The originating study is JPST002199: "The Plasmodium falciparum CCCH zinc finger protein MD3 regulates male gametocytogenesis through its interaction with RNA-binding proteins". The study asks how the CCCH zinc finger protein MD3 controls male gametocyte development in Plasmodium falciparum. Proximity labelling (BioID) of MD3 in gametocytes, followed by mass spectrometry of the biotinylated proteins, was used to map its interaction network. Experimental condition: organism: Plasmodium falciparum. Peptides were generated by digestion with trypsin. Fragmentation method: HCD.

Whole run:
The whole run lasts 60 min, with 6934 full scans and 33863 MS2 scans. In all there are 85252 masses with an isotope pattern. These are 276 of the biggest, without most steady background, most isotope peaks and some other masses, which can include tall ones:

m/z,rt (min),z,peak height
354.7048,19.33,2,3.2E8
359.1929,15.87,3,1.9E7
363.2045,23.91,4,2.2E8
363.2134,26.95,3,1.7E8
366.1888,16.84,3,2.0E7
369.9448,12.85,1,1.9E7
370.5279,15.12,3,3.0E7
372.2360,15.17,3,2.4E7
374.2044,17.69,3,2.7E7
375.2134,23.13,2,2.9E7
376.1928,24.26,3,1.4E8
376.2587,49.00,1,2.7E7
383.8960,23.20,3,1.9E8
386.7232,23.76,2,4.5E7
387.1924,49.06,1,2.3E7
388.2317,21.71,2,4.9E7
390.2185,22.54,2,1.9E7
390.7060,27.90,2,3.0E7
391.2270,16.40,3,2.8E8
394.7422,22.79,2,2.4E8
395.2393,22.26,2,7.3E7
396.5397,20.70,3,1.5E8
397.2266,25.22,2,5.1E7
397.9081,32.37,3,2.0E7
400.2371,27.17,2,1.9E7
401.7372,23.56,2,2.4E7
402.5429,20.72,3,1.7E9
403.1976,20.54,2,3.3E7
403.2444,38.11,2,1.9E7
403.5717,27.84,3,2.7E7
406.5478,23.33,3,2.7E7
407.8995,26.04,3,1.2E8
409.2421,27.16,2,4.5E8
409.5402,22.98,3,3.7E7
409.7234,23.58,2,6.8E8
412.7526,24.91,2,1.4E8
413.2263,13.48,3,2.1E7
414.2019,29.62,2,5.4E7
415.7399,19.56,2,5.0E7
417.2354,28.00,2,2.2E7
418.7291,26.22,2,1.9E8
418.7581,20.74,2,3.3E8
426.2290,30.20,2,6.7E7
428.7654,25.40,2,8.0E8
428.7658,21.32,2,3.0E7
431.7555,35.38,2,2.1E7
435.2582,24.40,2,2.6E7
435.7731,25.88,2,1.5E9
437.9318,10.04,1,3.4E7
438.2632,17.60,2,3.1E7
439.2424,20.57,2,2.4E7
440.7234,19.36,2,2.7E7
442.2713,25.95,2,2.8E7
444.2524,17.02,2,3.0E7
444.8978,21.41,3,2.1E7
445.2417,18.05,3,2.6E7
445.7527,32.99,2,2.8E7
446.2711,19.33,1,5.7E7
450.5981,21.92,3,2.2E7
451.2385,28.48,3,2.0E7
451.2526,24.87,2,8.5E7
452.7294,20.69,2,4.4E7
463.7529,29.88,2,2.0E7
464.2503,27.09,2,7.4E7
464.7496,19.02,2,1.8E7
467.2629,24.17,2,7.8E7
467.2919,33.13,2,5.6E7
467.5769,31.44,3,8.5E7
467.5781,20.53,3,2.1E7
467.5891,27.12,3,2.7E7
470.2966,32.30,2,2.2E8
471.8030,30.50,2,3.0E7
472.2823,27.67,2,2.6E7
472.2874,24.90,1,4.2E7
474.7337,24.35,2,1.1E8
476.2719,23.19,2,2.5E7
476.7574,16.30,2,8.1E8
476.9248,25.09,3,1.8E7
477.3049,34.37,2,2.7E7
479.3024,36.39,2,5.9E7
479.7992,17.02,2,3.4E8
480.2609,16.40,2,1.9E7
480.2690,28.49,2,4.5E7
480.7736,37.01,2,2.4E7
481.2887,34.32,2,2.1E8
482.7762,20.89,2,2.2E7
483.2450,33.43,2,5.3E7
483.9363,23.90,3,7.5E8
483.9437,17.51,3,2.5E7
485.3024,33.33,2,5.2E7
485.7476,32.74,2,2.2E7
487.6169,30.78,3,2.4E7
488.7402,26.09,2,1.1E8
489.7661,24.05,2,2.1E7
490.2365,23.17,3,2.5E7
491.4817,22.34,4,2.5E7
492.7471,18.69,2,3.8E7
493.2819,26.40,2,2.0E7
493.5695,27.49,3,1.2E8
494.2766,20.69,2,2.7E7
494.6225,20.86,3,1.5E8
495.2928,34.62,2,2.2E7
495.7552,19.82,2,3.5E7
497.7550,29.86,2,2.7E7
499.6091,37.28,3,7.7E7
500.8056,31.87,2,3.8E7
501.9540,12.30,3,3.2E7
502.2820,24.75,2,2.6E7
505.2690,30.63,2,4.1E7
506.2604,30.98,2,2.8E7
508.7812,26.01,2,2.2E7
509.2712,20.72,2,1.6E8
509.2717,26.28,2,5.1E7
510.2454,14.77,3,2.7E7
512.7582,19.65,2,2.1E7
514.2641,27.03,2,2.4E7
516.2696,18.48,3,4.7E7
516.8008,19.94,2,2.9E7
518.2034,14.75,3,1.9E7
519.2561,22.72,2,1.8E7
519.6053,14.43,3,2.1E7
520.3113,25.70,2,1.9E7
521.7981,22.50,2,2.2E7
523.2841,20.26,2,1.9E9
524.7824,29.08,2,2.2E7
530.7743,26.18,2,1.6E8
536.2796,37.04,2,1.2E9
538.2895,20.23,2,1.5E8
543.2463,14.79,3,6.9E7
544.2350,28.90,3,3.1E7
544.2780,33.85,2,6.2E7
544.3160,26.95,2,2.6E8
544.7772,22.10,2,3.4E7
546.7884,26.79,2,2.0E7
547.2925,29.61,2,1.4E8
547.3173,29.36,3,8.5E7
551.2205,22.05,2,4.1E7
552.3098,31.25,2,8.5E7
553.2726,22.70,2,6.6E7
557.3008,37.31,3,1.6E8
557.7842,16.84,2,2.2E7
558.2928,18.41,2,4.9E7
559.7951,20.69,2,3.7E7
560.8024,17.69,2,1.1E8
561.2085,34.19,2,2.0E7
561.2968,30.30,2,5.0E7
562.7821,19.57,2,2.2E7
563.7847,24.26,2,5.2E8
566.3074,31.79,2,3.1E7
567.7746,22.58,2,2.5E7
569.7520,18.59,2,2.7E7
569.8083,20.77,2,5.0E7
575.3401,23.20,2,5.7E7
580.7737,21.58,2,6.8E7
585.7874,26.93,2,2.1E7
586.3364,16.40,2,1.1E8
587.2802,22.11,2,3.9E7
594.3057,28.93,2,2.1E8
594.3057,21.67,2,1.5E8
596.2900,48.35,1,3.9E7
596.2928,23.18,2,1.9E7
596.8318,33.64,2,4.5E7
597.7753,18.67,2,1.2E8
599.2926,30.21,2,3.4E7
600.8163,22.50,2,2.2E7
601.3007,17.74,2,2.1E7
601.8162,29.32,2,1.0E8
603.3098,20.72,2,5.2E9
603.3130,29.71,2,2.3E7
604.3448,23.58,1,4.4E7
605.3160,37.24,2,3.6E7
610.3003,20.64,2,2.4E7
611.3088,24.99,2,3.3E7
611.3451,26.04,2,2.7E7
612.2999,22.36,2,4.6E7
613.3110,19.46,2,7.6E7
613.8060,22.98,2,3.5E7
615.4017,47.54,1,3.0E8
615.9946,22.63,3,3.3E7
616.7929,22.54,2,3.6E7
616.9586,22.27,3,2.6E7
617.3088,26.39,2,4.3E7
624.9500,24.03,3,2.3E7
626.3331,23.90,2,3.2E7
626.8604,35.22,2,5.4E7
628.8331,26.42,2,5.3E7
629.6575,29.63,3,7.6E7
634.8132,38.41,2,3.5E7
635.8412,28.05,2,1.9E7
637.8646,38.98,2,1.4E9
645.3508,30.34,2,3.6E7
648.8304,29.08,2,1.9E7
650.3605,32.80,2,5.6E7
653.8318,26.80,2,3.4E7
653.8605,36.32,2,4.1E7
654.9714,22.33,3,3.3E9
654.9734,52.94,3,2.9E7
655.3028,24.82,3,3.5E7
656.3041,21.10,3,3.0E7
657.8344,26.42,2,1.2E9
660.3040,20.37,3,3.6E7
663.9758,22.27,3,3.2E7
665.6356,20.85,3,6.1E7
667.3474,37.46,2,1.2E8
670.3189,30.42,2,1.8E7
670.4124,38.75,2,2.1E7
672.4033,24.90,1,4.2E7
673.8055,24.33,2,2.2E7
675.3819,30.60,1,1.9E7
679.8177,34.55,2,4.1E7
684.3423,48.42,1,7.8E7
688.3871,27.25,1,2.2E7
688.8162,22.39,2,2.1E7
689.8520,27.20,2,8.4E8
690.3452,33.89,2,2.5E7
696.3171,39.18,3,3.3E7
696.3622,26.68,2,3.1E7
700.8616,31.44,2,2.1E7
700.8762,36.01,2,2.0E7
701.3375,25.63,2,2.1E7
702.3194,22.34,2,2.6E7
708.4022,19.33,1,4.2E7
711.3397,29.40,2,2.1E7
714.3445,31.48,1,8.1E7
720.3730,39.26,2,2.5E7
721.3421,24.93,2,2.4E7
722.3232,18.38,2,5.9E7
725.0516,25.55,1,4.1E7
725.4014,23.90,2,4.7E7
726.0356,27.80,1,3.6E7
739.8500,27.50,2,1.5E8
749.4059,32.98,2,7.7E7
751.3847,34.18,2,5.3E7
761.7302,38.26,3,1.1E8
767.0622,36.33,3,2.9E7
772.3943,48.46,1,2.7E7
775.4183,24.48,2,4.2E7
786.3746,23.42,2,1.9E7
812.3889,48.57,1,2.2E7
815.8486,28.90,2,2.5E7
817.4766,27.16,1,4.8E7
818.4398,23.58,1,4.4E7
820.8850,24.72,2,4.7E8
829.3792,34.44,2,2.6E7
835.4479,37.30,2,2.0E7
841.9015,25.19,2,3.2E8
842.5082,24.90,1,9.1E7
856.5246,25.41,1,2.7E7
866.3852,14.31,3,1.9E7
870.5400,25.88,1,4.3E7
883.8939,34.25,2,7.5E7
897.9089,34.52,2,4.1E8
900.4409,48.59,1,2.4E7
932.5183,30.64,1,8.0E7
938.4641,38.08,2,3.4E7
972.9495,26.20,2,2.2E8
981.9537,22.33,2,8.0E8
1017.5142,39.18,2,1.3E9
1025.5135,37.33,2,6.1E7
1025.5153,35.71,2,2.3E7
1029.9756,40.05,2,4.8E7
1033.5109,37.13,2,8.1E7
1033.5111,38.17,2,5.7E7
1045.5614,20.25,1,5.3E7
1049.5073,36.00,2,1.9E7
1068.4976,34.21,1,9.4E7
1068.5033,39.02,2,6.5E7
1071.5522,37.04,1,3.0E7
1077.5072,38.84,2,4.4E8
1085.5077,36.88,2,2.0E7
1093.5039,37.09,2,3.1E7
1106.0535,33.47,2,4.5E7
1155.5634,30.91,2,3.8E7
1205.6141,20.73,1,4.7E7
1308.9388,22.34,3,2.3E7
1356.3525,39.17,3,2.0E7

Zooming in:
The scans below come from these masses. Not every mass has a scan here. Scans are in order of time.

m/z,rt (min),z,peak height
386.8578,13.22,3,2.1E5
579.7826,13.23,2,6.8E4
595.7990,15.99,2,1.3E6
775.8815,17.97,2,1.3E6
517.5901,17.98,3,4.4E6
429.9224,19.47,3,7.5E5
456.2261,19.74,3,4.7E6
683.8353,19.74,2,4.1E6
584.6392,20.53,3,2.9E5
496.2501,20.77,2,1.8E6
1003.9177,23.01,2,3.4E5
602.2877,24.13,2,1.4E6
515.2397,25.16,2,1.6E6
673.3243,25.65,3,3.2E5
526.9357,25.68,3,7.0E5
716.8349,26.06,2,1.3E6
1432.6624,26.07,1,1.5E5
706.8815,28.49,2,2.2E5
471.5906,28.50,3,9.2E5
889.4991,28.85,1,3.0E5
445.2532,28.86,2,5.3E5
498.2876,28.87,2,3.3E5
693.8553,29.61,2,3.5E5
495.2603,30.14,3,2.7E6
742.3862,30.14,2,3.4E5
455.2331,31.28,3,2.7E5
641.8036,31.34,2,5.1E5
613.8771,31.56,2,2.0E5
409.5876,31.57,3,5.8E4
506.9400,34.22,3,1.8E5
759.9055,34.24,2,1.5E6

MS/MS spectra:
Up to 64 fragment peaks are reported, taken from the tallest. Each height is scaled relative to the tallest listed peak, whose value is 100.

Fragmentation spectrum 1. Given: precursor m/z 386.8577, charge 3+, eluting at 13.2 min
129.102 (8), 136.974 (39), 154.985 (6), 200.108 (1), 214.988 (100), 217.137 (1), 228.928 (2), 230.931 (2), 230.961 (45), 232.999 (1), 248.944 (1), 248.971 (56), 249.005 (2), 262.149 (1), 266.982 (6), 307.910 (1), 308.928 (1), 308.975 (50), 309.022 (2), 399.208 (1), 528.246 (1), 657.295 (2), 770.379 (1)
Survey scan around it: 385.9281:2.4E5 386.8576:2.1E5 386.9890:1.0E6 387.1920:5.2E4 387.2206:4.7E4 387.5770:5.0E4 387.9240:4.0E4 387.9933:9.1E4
Ions assigned:
y_2 262.149
y_3 399.208
y_3²⁺ 200.108
y_4 528.246
y_5 657.295
y_6 770.379
Top hit: EKMLEEHSR
Confidence: highly likely, 90%

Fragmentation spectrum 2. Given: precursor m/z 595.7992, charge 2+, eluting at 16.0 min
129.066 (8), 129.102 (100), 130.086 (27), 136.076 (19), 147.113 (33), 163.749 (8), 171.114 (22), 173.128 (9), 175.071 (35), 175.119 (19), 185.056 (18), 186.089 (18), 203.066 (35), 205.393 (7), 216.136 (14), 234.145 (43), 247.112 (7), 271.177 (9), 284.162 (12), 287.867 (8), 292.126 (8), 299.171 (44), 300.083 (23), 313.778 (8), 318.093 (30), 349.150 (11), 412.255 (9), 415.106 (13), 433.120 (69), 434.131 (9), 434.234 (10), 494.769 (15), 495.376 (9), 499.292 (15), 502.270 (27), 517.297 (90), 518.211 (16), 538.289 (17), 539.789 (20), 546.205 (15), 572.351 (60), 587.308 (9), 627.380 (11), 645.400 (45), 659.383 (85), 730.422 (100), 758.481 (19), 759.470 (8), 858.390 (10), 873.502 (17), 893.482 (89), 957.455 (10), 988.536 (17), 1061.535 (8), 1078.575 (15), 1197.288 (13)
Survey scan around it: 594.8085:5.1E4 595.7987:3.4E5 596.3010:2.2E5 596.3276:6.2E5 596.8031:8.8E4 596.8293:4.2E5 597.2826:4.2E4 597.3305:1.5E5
Ions assigned:
y_1 147.113
y_2 234.145
y_5 517.297
y_6 645.400
y_7 758.481
y_8 873.502
y_9 988.536
y_9²⁺ 494.769
y_10²⁺ 538.289
b_2 203.066
b_3 318.093
b_4 433.120
b_5 546.205
b_8 858.390
b_9 957.455
y_1-H2O 129.102
y_1-NH3 130.086
y_2-H2O 216.136
y_5-H2O 499.292
y_6-H2O 627.380
b_2-H2O 185.056
b_3-H2O 300.083
b_4-H2O 415.106
a_2 175.071
a_5 518.211
int(PSV) 284.162
int(KPSV) 412.255
Top hit: DSDDIKPSVSK
Confidence: almost certain, 99%
Another precursor seems to contribute: LGQYASPTAKR, charge 2, m/z 596.33; its peaks: b_2 171.114, y_1 175.119, b_3 299.171, y_5 572.351, y_6 659.383, y_7 730.422, y_8 893.482

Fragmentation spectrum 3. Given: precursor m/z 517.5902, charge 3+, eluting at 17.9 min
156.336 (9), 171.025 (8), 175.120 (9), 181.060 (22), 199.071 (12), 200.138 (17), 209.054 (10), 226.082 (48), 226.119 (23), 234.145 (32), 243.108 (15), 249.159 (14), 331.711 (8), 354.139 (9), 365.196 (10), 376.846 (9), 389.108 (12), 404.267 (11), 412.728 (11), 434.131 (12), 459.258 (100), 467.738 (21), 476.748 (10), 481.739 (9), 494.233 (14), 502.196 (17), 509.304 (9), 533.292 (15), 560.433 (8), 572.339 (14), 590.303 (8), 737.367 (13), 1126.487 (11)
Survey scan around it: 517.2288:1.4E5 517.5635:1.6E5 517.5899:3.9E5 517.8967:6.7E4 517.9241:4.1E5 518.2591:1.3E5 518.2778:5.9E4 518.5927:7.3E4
Ions assigned:
y_2 234.145
y_4 459.258
y_5 572.339
y_8²⁺ 476.748
y_9²⁺ 533.292
y_10²⁺ 590.303
y_8-H2O²⁺ 467.738
b_2-H2O 226.082
b_3-H2O 354.139
int(PQ) 226.119
int(NQ) 243.108
int(NHI) 365.196
Top hit: ENQNIENHIPQSK
Confidence: almost certain, 99%

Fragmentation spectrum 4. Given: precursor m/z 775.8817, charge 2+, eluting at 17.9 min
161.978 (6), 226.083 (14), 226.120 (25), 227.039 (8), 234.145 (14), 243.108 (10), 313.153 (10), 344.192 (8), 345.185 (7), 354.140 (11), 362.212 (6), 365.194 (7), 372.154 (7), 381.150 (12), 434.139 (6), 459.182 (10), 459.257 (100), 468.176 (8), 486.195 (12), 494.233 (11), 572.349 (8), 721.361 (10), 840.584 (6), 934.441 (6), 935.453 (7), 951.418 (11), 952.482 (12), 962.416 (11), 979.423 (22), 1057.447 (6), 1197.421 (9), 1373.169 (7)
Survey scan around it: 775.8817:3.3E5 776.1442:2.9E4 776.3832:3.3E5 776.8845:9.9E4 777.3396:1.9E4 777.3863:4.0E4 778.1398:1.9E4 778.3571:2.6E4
Ions assigned:
y_2 234.145
y_4 459.257
y_8 952.482
b_3 372.154
b_4 486.195
b_8 979.423
y_3-H2O 344.192
y_8-NH3 935.453
b_2-H2O 226.083
b_3-H2O 354.140
int(PQ) 226.120
int(NQ) 243.108
int(PQS) 313.153
int(NHI) 365.194
int(ENH) 381.150
int(IENH) 494.233
Top hit: ENQNIENHIPQSK
Confidence: almost certain, 99%

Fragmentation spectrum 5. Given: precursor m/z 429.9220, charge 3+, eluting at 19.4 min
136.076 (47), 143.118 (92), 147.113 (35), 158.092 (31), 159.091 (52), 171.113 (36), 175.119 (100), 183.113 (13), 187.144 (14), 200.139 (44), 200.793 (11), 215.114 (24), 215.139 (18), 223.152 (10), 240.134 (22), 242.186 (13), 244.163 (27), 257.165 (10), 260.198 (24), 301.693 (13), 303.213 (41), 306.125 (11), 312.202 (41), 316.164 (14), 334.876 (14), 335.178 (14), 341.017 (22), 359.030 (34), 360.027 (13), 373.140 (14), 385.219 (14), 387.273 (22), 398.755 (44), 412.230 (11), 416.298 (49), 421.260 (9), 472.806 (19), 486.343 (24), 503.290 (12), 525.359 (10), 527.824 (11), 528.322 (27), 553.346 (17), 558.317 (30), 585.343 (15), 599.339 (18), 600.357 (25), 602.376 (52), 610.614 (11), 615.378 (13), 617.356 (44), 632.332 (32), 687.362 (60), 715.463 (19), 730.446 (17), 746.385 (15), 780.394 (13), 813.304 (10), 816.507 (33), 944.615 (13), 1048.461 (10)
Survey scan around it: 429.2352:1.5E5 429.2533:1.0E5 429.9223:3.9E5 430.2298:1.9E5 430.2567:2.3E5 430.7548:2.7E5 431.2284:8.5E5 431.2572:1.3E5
Ions assigned:
y_1 175.119
y_2 303.213
y_3 416.298
y_4 602.376
y_4²⁺ 301.693
y_5 715.463
y_6 816.507
y_7 944.615
y_7²⁺ 472.806
y_1-NH3 158.092
y_3-NH3²⁺ 200.139
y_4-NH3 585.343
y_8-H2O²⁺ 527.824
y_8-NH3²⁺ 528.322
b_6-NH3²⁺ 335.178
a_3 316.164
imm W 159.091
Top hit: TNQKTLWIKR
Confidence: almost certain, 99%

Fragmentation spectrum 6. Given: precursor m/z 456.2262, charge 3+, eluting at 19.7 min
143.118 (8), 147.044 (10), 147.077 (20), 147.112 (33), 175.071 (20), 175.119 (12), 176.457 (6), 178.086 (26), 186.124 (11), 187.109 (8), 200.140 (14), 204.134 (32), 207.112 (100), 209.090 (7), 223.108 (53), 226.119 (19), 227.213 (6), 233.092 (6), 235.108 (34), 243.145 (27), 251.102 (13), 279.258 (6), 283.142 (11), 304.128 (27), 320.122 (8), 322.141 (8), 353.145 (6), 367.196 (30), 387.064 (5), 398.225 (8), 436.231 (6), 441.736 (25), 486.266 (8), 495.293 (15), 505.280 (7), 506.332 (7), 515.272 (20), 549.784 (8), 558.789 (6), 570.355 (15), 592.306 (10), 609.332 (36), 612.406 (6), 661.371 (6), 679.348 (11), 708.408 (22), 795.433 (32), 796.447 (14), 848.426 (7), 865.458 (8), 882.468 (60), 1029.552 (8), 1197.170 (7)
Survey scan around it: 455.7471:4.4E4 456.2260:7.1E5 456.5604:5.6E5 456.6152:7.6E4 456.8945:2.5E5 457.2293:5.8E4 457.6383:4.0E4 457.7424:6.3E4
Ions assigned:
y_1 147.112
y_2 204.134
y_3 367.196
y_4 495.293
y_5 609.332
y_6 708.408
y_7 795.433
y_7²⁺ 398.225
y_8 882.468
y_8²⁺ 441.736
y_9 1029.552
y_9²⁺ 515.272
y_10²⁺ 558.789
b_2 251.102
y_2-H2O 186.124
y_2-NH3 187.109
y_5-NH3 592.306
y_10-H2O²⁺ 549.784
b_2-H2O 233.092
b_3-H2O 320.122
a_2 223.108
int(SS-CO) 147.077
int(SS) 175.071
int(SF-CO) 207.112
int(SF) 235.108
int(NK) 243.145
int(SSF-H2O) 304.128
int(SSF) 322.141
int(VNKY) 505.280
Top hit: YSSFSSVNKYGK
Confidence: almost certain, 99%

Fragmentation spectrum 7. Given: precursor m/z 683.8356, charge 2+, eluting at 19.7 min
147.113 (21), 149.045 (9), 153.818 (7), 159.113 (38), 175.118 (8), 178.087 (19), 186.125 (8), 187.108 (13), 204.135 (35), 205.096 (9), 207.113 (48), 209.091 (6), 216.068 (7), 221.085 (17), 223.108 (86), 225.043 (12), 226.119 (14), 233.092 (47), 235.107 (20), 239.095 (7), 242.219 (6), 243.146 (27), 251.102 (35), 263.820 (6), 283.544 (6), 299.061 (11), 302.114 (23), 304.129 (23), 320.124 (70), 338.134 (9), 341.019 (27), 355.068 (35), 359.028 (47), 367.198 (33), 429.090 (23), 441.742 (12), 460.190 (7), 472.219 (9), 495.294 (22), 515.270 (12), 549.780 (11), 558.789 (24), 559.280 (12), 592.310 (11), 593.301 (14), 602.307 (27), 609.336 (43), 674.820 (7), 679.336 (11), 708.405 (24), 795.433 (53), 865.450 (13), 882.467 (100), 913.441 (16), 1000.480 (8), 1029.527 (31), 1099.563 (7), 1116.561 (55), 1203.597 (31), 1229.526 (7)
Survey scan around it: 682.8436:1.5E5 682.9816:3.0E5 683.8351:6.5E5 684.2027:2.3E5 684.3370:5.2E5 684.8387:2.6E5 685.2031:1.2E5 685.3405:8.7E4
Same neutral mass as scan 6, at another charge and at about the same time. Recurring here: scan 6's y_4, y_5, y_6, y_7, y_8, y_8²⁺, y_9²⁺ and y_10²⁺.
Ions assigned:
y_1 147.113
y_2 204.135
y_3 367.198
y_4 495.294
y_5 609.336
y_6 708.405
y_7 795.433
y_8 882.467
y_8²⁺ 441.742
y_9 1029.527
y_9²⁺ 515.270
y_10 1116.561
y_10²⁺ 558.789
y_11 1203.597
y_11²⁺ 602.307
b_2 251.102
b_3 338.134
b_9 1000.480
y_2-H2O 186.125
y_2-NH3 187.108
y_5-NH3 592.310
y_8-NH3 865.450
y_10-NH3 1099.563
y_10-H2O²⁺ 549.780
y_11-H2O²⁺ 593.301
b_2-H2O 233.092
b_3-H2O 320.124
a_2 223.108
prec-H2O²⁺ 674.820
int(SF-CO) 207.113
int(SF) 235.107
int(NK) 243.146
Top hit: YSSFSSVNKYGK
Confidence: almost certain, 99%

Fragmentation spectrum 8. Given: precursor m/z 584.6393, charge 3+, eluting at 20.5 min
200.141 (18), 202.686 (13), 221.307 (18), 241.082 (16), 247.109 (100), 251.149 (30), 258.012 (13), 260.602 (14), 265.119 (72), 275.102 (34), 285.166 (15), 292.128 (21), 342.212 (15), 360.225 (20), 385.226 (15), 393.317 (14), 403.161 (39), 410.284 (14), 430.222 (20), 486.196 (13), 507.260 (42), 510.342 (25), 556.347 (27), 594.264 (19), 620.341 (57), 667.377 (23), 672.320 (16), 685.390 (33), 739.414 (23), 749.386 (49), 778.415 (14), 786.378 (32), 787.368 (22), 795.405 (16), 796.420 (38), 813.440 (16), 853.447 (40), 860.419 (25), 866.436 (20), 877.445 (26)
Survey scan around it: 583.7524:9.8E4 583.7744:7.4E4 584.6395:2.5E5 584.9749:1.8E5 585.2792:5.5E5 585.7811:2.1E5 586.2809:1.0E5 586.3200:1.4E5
Ions assigned:
y_4 510.342
y_6 739.414
y_7 853.447
b_3 342.212
b_6 672.320
b_7 786.378
b_9²⁺ 507.260
Top hit: VKNNESNINNDLHIK
Confidence: highly likely, 90%

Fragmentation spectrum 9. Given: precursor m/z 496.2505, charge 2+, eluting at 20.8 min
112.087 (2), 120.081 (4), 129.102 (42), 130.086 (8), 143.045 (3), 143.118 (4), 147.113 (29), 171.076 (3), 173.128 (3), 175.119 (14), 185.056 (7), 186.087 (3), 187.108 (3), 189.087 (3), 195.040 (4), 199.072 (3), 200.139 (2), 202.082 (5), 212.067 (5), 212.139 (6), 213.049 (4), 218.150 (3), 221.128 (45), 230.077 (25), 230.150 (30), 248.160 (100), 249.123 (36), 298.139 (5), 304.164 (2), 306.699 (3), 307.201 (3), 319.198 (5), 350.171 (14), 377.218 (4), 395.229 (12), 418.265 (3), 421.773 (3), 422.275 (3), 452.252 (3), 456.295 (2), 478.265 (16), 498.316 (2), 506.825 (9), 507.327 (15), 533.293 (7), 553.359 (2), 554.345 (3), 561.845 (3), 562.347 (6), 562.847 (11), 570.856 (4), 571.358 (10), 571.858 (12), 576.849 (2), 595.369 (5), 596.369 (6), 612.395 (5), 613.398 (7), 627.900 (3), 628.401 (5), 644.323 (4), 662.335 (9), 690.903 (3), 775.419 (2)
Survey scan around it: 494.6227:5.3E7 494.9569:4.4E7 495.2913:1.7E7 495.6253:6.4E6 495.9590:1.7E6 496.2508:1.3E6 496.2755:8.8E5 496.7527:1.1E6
Ions assigned:
y_1 147.113
y_2 218.150
y_3 319.198
y_4 418.265
y_5 533.293
y_6 662.335
y_7 775.419
y_1-H2O 129.102
y_1-NH3 130.086
y_2-H2O 200.139
y_6-H2O 644.323
b_2-H2O 199.072
a_2 189.087
Top hit: ESLEDVTAK
Confidence: highly likely, 90%

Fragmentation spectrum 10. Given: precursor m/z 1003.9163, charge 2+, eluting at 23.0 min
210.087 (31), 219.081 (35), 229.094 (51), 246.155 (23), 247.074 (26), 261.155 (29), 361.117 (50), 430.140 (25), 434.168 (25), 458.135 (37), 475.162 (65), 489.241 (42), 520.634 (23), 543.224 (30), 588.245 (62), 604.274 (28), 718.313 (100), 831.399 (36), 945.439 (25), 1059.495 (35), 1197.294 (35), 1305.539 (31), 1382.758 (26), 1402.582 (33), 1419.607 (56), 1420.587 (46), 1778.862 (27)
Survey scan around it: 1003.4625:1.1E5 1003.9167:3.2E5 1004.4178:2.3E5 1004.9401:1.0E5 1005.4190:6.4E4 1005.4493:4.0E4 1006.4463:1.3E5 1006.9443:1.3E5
Ions assigned:
y_2 261.155
y_4 489.241
y_5 604.274
y_6 718.313
y_7 831.399
y_8 945.439
y_9 1059.495
y_11 1305.539
y_12 1419.607
b_2 247.074
b_3 361.117
b_4 475.162
b_5 588.245
y_12-NH3 1402.582
b_4-NH3 458.135
a_2 219.081
int(NN) 229.094
Top hit: DMNNINDMNNINDNNNK
Confidence: almost certain, 99%

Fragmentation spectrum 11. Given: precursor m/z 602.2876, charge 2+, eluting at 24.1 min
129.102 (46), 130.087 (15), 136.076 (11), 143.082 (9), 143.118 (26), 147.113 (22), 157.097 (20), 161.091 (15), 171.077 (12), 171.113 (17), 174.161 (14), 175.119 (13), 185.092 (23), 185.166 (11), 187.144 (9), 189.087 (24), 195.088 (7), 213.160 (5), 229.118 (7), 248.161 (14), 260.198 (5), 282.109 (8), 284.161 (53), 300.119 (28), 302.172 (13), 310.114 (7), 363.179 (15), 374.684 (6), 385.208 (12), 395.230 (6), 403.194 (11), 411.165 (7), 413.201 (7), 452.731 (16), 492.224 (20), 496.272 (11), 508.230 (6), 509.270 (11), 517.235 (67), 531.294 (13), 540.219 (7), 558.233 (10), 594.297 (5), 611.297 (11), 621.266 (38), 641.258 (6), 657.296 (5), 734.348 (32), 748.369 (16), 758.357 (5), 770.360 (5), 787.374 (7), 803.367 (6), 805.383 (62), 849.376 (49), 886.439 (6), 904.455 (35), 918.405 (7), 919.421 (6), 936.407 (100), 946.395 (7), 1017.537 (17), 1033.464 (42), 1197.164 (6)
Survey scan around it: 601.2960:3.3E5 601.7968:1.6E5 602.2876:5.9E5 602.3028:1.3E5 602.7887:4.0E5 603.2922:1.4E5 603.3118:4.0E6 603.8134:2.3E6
Ions assigned:
y_1 175.119
y_3 363.179
y_4 492.224
y_5 621.266
y_6 734.348
y_7 849.376
y_8 936.407
y_9 1033.464
y_9²⁺ 517.235
b_2 171.113
y_8-H2O 918.405
y_9-H2O²⁺ 508.230
a_2 143.118
int(PSD-H2O) 282.109
int(PSD) 300.119
int(PSDI) 413.201
Top hit: VAPSDIEEGMR
Confidence: almost certain, 99%

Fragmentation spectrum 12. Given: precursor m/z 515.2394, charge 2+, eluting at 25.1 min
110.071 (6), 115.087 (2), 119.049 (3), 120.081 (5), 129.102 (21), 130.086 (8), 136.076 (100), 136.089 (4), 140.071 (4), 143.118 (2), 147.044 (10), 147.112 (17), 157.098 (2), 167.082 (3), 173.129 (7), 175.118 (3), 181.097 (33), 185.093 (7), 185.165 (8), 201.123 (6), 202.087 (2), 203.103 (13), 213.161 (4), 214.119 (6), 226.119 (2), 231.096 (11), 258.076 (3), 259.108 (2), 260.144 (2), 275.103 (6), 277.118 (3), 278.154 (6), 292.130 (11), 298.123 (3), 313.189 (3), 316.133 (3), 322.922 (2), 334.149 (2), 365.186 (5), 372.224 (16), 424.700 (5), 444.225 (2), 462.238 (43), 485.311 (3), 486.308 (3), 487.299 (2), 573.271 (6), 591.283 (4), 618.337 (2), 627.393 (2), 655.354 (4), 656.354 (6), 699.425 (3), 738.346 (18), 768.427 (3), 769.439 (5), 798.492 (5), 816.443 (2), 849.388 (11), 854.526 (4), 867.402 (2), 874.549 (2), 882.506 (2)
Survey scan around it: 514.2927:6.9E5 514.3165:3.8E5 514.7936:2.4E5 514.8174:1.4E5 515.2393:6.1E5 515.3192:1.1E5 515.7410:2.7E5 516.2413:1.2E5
Ions assigned:
y_1 147.112
y_2 278.154
y_3 365.186
y_4 462.238
y_5 591.283
y_6 738.346
b_2 292.130
y_1-H2O 129.102
y_1-NH3 130.086
y_2-H2O 260.144
y_4-H2O 444.225
y_5-H2O 573.271
y_7-NH3 849.388
y_7-H2O²⁺ 424.700
b_2-NH3 275.103
int(PS-CO) 157.098
int(PS-H2O) 167.082
int(PS) 185.093
int(FE-H2O) 259.108
int(FE) 277.118
int(PSM-H2O) 298.123
int(PSM) 316.133
imm F 120.081
imm Y 136.076
Top hit: YQFEPSMK
Confidence: almost certain, 99%

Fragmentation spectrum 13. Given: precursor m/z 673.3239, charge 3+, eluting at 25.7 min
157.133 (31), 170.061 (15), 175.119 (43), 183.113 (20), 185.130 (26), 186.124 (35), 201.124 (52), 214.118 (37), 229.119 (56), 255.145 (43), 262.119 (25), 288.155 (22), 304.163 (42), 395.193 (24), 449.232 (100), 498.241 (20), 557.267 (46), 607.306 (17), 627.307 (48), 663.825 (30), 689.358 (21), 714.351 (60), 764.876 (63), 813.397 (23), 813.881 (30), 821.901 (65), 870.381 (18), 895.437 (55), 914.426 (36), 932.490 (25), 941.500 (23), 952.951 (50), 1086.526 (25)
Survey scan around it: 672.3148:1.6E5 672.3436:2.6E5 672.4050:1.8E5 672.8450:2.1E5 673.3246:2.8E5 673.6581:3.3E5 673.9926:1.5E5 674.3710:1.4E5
Ions assigned:
y_1 175.119
y_2 304.163
y_5 627.307
y_7²⁺ 449.232
y_9²⁺ 557.267
y_11²⁺ 663.825
y_12²⁺ 714.351
y_13²⁺ 764.876
y_14²⁺ 821.901
y_15²⁺ 895.437
y_16²⁺ 952.951
b_2 229.119
a_2 201.124
int(NV-CO) 186.124
int(NV) 214.118
int(FN) 262.119
Top hit: LDFNTTNVTDNRPPEER
Confidence: almost certain, 99%

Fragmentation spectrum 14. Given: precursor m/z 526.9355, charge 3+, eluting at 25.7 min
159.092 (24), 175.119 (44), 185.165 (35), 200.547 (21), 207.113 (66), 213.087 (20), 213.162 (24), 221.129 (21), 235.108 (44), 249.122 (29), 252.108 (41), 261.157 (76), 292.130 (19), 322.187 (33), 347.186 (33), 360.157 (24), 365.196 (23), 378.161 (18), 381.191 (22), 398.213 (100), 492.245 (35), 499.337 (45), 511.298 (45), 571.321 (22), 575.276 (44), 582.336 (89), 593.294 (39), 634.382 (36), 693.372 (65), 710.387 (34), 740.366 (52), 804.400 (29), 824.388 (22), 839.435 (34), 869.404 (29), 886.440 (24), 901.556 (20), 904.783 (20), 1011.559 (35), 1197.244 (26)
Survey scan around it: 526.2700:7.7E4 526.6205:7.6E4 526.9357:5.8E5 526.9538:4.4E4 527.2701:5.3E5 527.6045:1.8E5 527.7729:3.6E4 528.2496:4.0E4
Ions assigned:
y_2 261.157
y_3 398.213
y_4 511.298
y_5 582.336
y_6 710.387
y_7 839.435
b_4 492.245
b_5 593.294
b_6 740.366
b_7 869.404
y_3-NH3 381.191
y_6-NH3 693.372
y_6-NH3²⁺ 347.186
b_5-H2O 575.276
int(SF-CO) 207.113
int(TF-CO) 221.129
int(SF) 235.108
int(TF) 249.122
int(HN) 252.108
int(ALH) 322.187
int(LHN) 365.196
Top hit: KSFETFEQALHNK
Confidence: almost certain, 99%

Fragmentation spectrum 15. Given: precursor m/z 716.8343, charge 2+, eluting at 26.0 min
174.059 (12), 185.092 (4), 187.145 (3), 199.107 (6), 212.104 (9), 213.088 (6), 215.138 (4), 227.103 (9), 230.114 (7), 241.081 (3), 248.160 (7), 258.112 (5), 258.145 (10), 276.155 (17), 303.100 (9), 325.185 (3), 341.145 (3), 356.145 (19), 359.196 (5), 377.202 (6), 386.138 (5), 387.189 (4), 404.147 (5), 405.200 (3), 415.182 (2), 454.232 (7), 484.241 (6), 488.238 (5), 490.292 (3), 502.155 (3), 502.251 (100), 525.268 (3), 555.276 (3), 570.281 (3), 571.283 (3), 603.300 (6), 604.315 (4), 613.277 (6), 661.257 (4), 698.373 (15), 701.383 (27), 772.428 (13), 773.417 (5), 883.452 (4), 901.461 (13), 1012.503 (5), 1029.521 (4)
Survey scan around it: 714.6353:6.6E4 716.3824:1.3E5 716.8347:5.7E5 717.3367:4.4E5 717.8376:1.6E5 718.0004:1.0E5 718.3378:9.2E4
Ions assigned:
y_2 248.160
y_3 377.202
y_4 490.292
y_6 701.383
y_7 772.428
y_8 901.461
y_9 1029.521
b_1 174.059
b_2 303.100
b_3 404.147
b_5 661.257
y_3-H2O 359.196
y_8-H2O 883.452
y_9-NH3 1012.503
b_3-H2O 386.138
int(PNI) 325.185
int(PNIE) 454.232
int(PNIET) 555.276
Top hit: (ac)-METQEAPNIETK
Confidence: almost certain, 99%

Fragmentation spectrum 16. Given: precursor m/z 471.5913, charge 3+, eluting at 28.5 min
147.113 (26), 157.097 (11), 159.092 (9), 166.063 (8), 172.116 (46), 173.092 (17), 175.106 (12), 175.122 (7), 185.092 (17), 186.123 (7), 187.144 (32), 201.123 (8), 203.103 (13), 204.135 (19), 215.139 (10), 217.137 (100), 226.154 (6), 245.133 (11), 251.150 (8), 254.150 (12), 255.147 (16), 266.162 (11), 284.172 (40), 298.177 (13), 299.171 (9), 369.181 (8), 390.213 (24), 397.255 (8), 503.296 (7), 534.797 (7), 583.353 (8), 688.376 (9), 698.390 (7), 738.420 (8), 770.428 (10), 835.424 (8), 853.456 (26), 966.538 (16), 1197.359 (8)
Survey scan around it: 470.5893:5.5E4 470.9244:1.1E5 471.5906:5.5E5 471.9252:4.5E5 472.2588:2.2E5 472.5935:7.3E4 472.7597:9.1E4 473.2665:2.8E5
Ions assigned:
y_1 147.113
y_2 284.172
y_3 397.255
y_6 738.420
y_7 853.456
y_8 966.538
y_10³⁺ 390.213
b_2 245.133
y_2-H2O 266.162
a_2 217.137
Top hit: MITTLDNNIIHK
Confidence: almost certain, 99%

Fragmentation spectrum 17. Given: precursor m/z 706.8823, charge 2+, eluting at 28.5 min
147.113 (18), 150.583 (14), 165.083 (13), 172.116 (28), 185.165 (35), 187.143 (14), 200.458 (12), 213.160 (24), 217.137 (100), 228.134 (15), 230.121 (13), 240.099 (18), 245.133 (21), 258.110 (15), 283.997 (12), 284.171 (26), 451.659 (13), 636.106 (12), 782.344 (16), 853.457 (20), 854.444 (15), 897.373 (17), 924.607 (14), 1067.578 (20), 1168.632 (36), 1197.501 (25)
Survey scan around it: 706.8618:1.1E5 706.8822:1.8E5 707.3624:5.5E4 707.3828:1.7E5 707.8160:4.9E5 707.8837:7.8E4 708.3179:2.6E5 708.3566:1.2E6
Same neutral mass as scan 16, in a different charge state and at about the same time. The peaks in common include scan 16's b_2, y_1, y_2 and y_7.
Ions assigned:
y_1 147.113
y_2 284.171
y_7 853.457
y_9 1067.578
y_10 1168.632
b_2 245.133
a_2 217.137
int(NI) 228.134
Top hit: MITTLDNNIIHK
Confidence: highly likely, 90%

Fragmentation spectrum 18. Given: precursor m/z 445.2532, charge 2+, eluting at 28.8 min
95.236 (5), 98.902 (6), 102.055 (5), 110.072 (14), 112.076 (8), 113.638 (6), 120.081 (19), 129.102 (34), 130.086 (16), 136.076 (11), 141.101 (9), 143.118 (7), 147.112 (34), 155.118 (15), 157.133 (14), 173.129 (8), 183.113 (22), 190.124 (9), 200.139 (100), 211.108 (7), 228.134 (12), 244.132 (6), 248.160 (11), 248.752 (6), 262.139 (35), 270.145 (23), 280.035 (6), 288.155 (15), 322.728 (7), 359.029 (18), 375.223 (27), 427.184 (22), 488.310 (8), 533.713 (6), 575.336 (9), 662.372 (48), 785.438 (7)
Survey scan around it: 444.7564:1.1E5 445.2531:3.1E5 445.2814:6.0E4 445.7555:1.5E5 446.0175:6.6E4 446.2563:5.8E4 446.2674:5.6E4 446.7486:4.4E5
Ions assigned:
y_1 147.112
y_2 262.139
y_3 375.223
y_4 488.310
y_5 575.336
y_6 662.372
b_2 228.134
y_1-H2O 129.102
y_1-NH3 130.086
y_2-H2O 244.132
b_2-NH3 211.108
a_2 200.139
int(LSS-H2O) 270.145
int(LSS) 288.155
Top hit: NLSSILDK
Confidence: almost certain, 99%

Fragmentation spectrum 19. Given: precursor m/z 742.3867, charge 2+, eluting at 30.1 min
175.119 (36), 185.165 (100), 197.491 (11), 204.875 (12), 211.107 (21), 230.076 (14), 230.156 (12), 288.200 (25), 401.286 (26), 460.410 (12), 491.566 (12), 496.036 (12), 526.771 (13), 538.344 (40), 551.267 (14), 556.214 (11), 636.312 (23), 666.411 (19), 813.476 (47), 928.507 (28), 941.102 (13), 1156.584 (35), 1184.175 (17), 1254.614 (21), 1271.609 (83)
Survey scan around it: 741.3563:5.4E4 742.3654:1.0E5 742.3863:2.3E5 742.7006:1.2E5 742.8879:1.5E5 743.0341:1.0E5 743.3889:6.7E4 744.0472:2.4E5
Ions assigned:
y_1 175.119
y_2 288.200
y_3 401.286
y_4 538.344
y_5 666.411
y_6 813.476
y_7 928.507
y_9 1156.584
y_10 1271.609
y_10²⁺ 636.312
a_2 185.165
int(DN) 230.076
Top hit: VIDNNDFQHILR
Confidence: almost certain, 99%

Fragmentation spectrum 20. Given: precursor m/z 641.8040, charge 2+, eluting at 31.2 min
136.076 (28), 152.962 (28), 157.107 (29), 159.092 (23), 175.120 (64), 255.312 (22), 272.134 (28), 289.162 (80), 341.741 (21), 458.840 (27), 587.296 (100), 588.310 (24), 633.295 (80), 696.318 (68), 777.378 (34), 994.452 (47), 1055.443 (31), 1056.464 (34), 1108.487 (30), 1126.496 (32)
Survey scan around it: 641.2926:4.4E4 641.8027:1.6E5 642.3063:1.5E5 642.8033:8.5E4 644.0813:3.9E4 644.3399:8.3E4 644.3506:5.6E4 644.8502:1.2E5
Ions assigned:
y_1 175.120
y_2 289.162
y_5 696.318
y_8 1055.443
y_9 1126.496
b_5 587.296
b_8 994.452
b_9 1108.487
y_1-H2O 157.107
y_2-NH3 272.134
prec-NH3²⁺ 633.295
Top hit: RAPFDMFENR
Confidence: almost certain, 99%

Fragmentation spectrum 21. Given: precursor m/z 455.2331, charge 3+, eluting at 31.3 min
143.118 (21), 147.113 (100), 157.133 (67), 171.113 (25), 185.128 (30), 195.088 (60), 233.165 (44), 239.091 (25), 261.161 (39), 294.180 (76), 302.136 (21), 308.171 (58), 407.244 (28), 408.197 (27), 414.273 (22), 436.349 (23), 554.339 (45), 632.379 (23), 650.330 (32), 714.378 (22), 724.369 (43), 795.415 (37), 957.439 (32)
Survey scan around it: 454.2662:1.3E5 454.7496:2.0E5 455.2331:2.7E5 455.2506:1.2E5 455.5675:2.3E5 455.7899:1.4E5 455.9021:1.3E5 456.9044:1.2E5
Ions assigned:
y_1 147.113
y_2 294.180
y_4 554.339
y_5 714.378
b_2 171.113
b_3 308.171
b_4 407.244
b_6 650.330
b_8 957.439
a_2 143.118
int(GH) 195.088
int(FL-CO) 233.165
int(FL) 261.161
Top hit: LGHVNEC(cam)FLFK
Confidence: almost certain, 99%

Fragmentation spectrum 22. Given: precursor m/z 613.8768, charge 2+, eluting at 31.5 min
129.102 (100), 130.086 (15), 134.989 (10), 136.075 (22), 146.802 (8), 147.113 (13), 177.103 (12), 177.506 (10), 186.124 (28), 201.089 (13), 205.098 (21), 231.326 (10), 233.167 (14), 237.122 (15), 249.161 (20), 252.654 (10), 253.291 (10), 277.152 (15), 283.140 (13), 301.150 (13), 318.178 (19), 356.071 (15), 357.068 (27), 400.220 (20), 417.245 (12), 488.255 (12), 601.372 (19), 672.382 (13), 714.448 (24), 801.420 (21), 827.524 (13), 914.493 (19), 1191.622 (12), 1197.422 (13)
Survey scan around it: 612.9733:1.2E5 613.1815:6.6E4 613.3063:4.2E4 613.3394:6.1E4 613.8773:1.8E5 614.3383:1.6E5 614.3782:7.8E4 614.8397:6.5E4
Ions assigned:
y_1 147.113
y_3 318.178
y_4 417.245
y_6 601.372
y_7 714.448
y_8 827.524
b_2 186.124
b_3 301.150
b_4 400.220
y_1-H2O 129.102
y_1-NH3 130.086
b_3-H2O 283.140
Top hit: GKDVIIALVGNK
Confidence: almost certain, 99%

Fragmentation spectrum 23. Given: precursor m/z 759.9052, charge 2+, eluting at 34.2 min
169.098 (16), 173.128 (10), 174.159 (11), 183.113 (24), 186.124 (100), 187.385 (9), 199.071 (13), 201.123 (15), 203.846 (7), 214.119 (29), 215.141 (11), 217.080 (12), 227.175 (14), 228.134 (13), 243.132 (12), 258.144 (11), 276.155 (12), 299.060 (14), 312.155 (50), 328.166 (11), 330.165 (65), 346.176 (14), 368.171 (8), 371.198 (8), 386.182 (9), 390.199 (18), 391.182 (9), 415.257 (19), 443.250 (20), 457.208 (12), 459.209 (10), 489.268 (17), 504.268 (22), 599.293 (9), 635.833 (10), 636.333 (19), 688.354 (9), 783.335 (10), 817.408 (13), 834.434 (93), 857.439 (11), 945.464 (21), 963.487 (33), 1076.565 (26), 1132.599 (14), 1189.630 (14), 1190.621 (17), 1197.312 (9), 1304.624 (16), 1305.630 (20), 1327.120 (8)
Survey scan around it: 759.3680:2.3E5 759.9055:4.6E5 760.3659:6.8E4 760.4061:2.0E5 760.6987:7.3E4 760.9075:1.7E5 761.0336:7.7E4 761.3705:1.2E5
Ions assigned:
y_2 276.155
y_3 390.199
y_4 489.268
y_5 636.333
y_7 834.434
y_8 963.487
y_9 1076.565
b_2 201.123
b_3 330.165
b_4 443.250
y_2-H2O 258.144
y_7-NH3 817.408
y_8-H2O 945.464
b_2-H2O 183.113
b_3-H2O 312.155
a_2 173.128
a_4 415.257
int(VN-CO) 186.124
int(SE-H2O) 199.071
int(VN) 214.119
int(EI-CO) 215.141
int(SE) 217.080
int(II) 227.175
int(EI) 243.132
int(PTF-H2O) 328.166
int(PTF) 346.176
Top hit: ISEIIEPTFVNEK
Confidence: almost certain, 99%

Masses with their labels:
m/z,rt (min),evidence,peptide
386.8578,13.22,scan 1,EKMLEEHSR
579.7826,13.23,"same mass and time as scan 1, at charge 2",EKMLEEHSR
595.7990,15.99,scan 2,DSDDIKPSVSK
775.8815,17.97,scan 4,ENQNIENHIPQSK
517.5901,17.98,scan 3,ENQNIENHIPQSK
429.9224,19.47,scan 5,TNQKTLWIKR
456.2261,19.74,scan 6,YSSFSSVNKYGK
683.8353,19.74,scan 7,YSSFSSVNKYGK
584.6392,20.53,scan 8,VKNNESNINNDLHIK
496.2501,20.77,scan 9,ESLEDVTAK
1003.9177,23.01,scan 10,DMNNINDMNNINDNNNK
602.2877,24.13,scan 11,VAPSDIEEGMR
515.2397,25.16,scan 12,YQFEPSMK
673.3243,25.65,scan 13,LDFNTTNVTDNRPPEER
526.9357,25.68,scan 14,KSFETFEQALHNK
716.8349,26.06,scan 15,(ac)-METQEAPNIETK
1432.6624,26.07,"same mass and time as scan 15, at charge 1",(ac)-METQEAPNIETK
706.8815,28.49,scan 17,MITTLDNNIIHK
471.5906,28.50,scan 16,MITTLDNNIIHK
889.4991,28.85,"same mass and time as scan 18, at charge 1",NLSSILDK
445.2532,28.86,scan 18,NLSSILDK
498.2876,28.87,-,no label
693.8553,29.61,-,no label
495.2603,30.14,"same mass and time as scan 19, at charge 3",VIDNNDFQHILR
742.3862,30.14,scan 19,VIDNNDFQHILR
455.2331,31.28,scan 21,LGHVNEC(cam)FLFK
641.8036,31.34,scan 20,RAPFDMFENR
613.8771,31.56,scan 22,GKDVIIALVGNK
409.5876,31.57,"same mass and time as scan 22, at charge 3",GKDVIIALVGNK
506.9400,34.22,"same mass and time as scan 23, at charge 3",ISEIIEPTFVNEK
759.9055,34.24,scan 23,ISEIIEPTFVNEK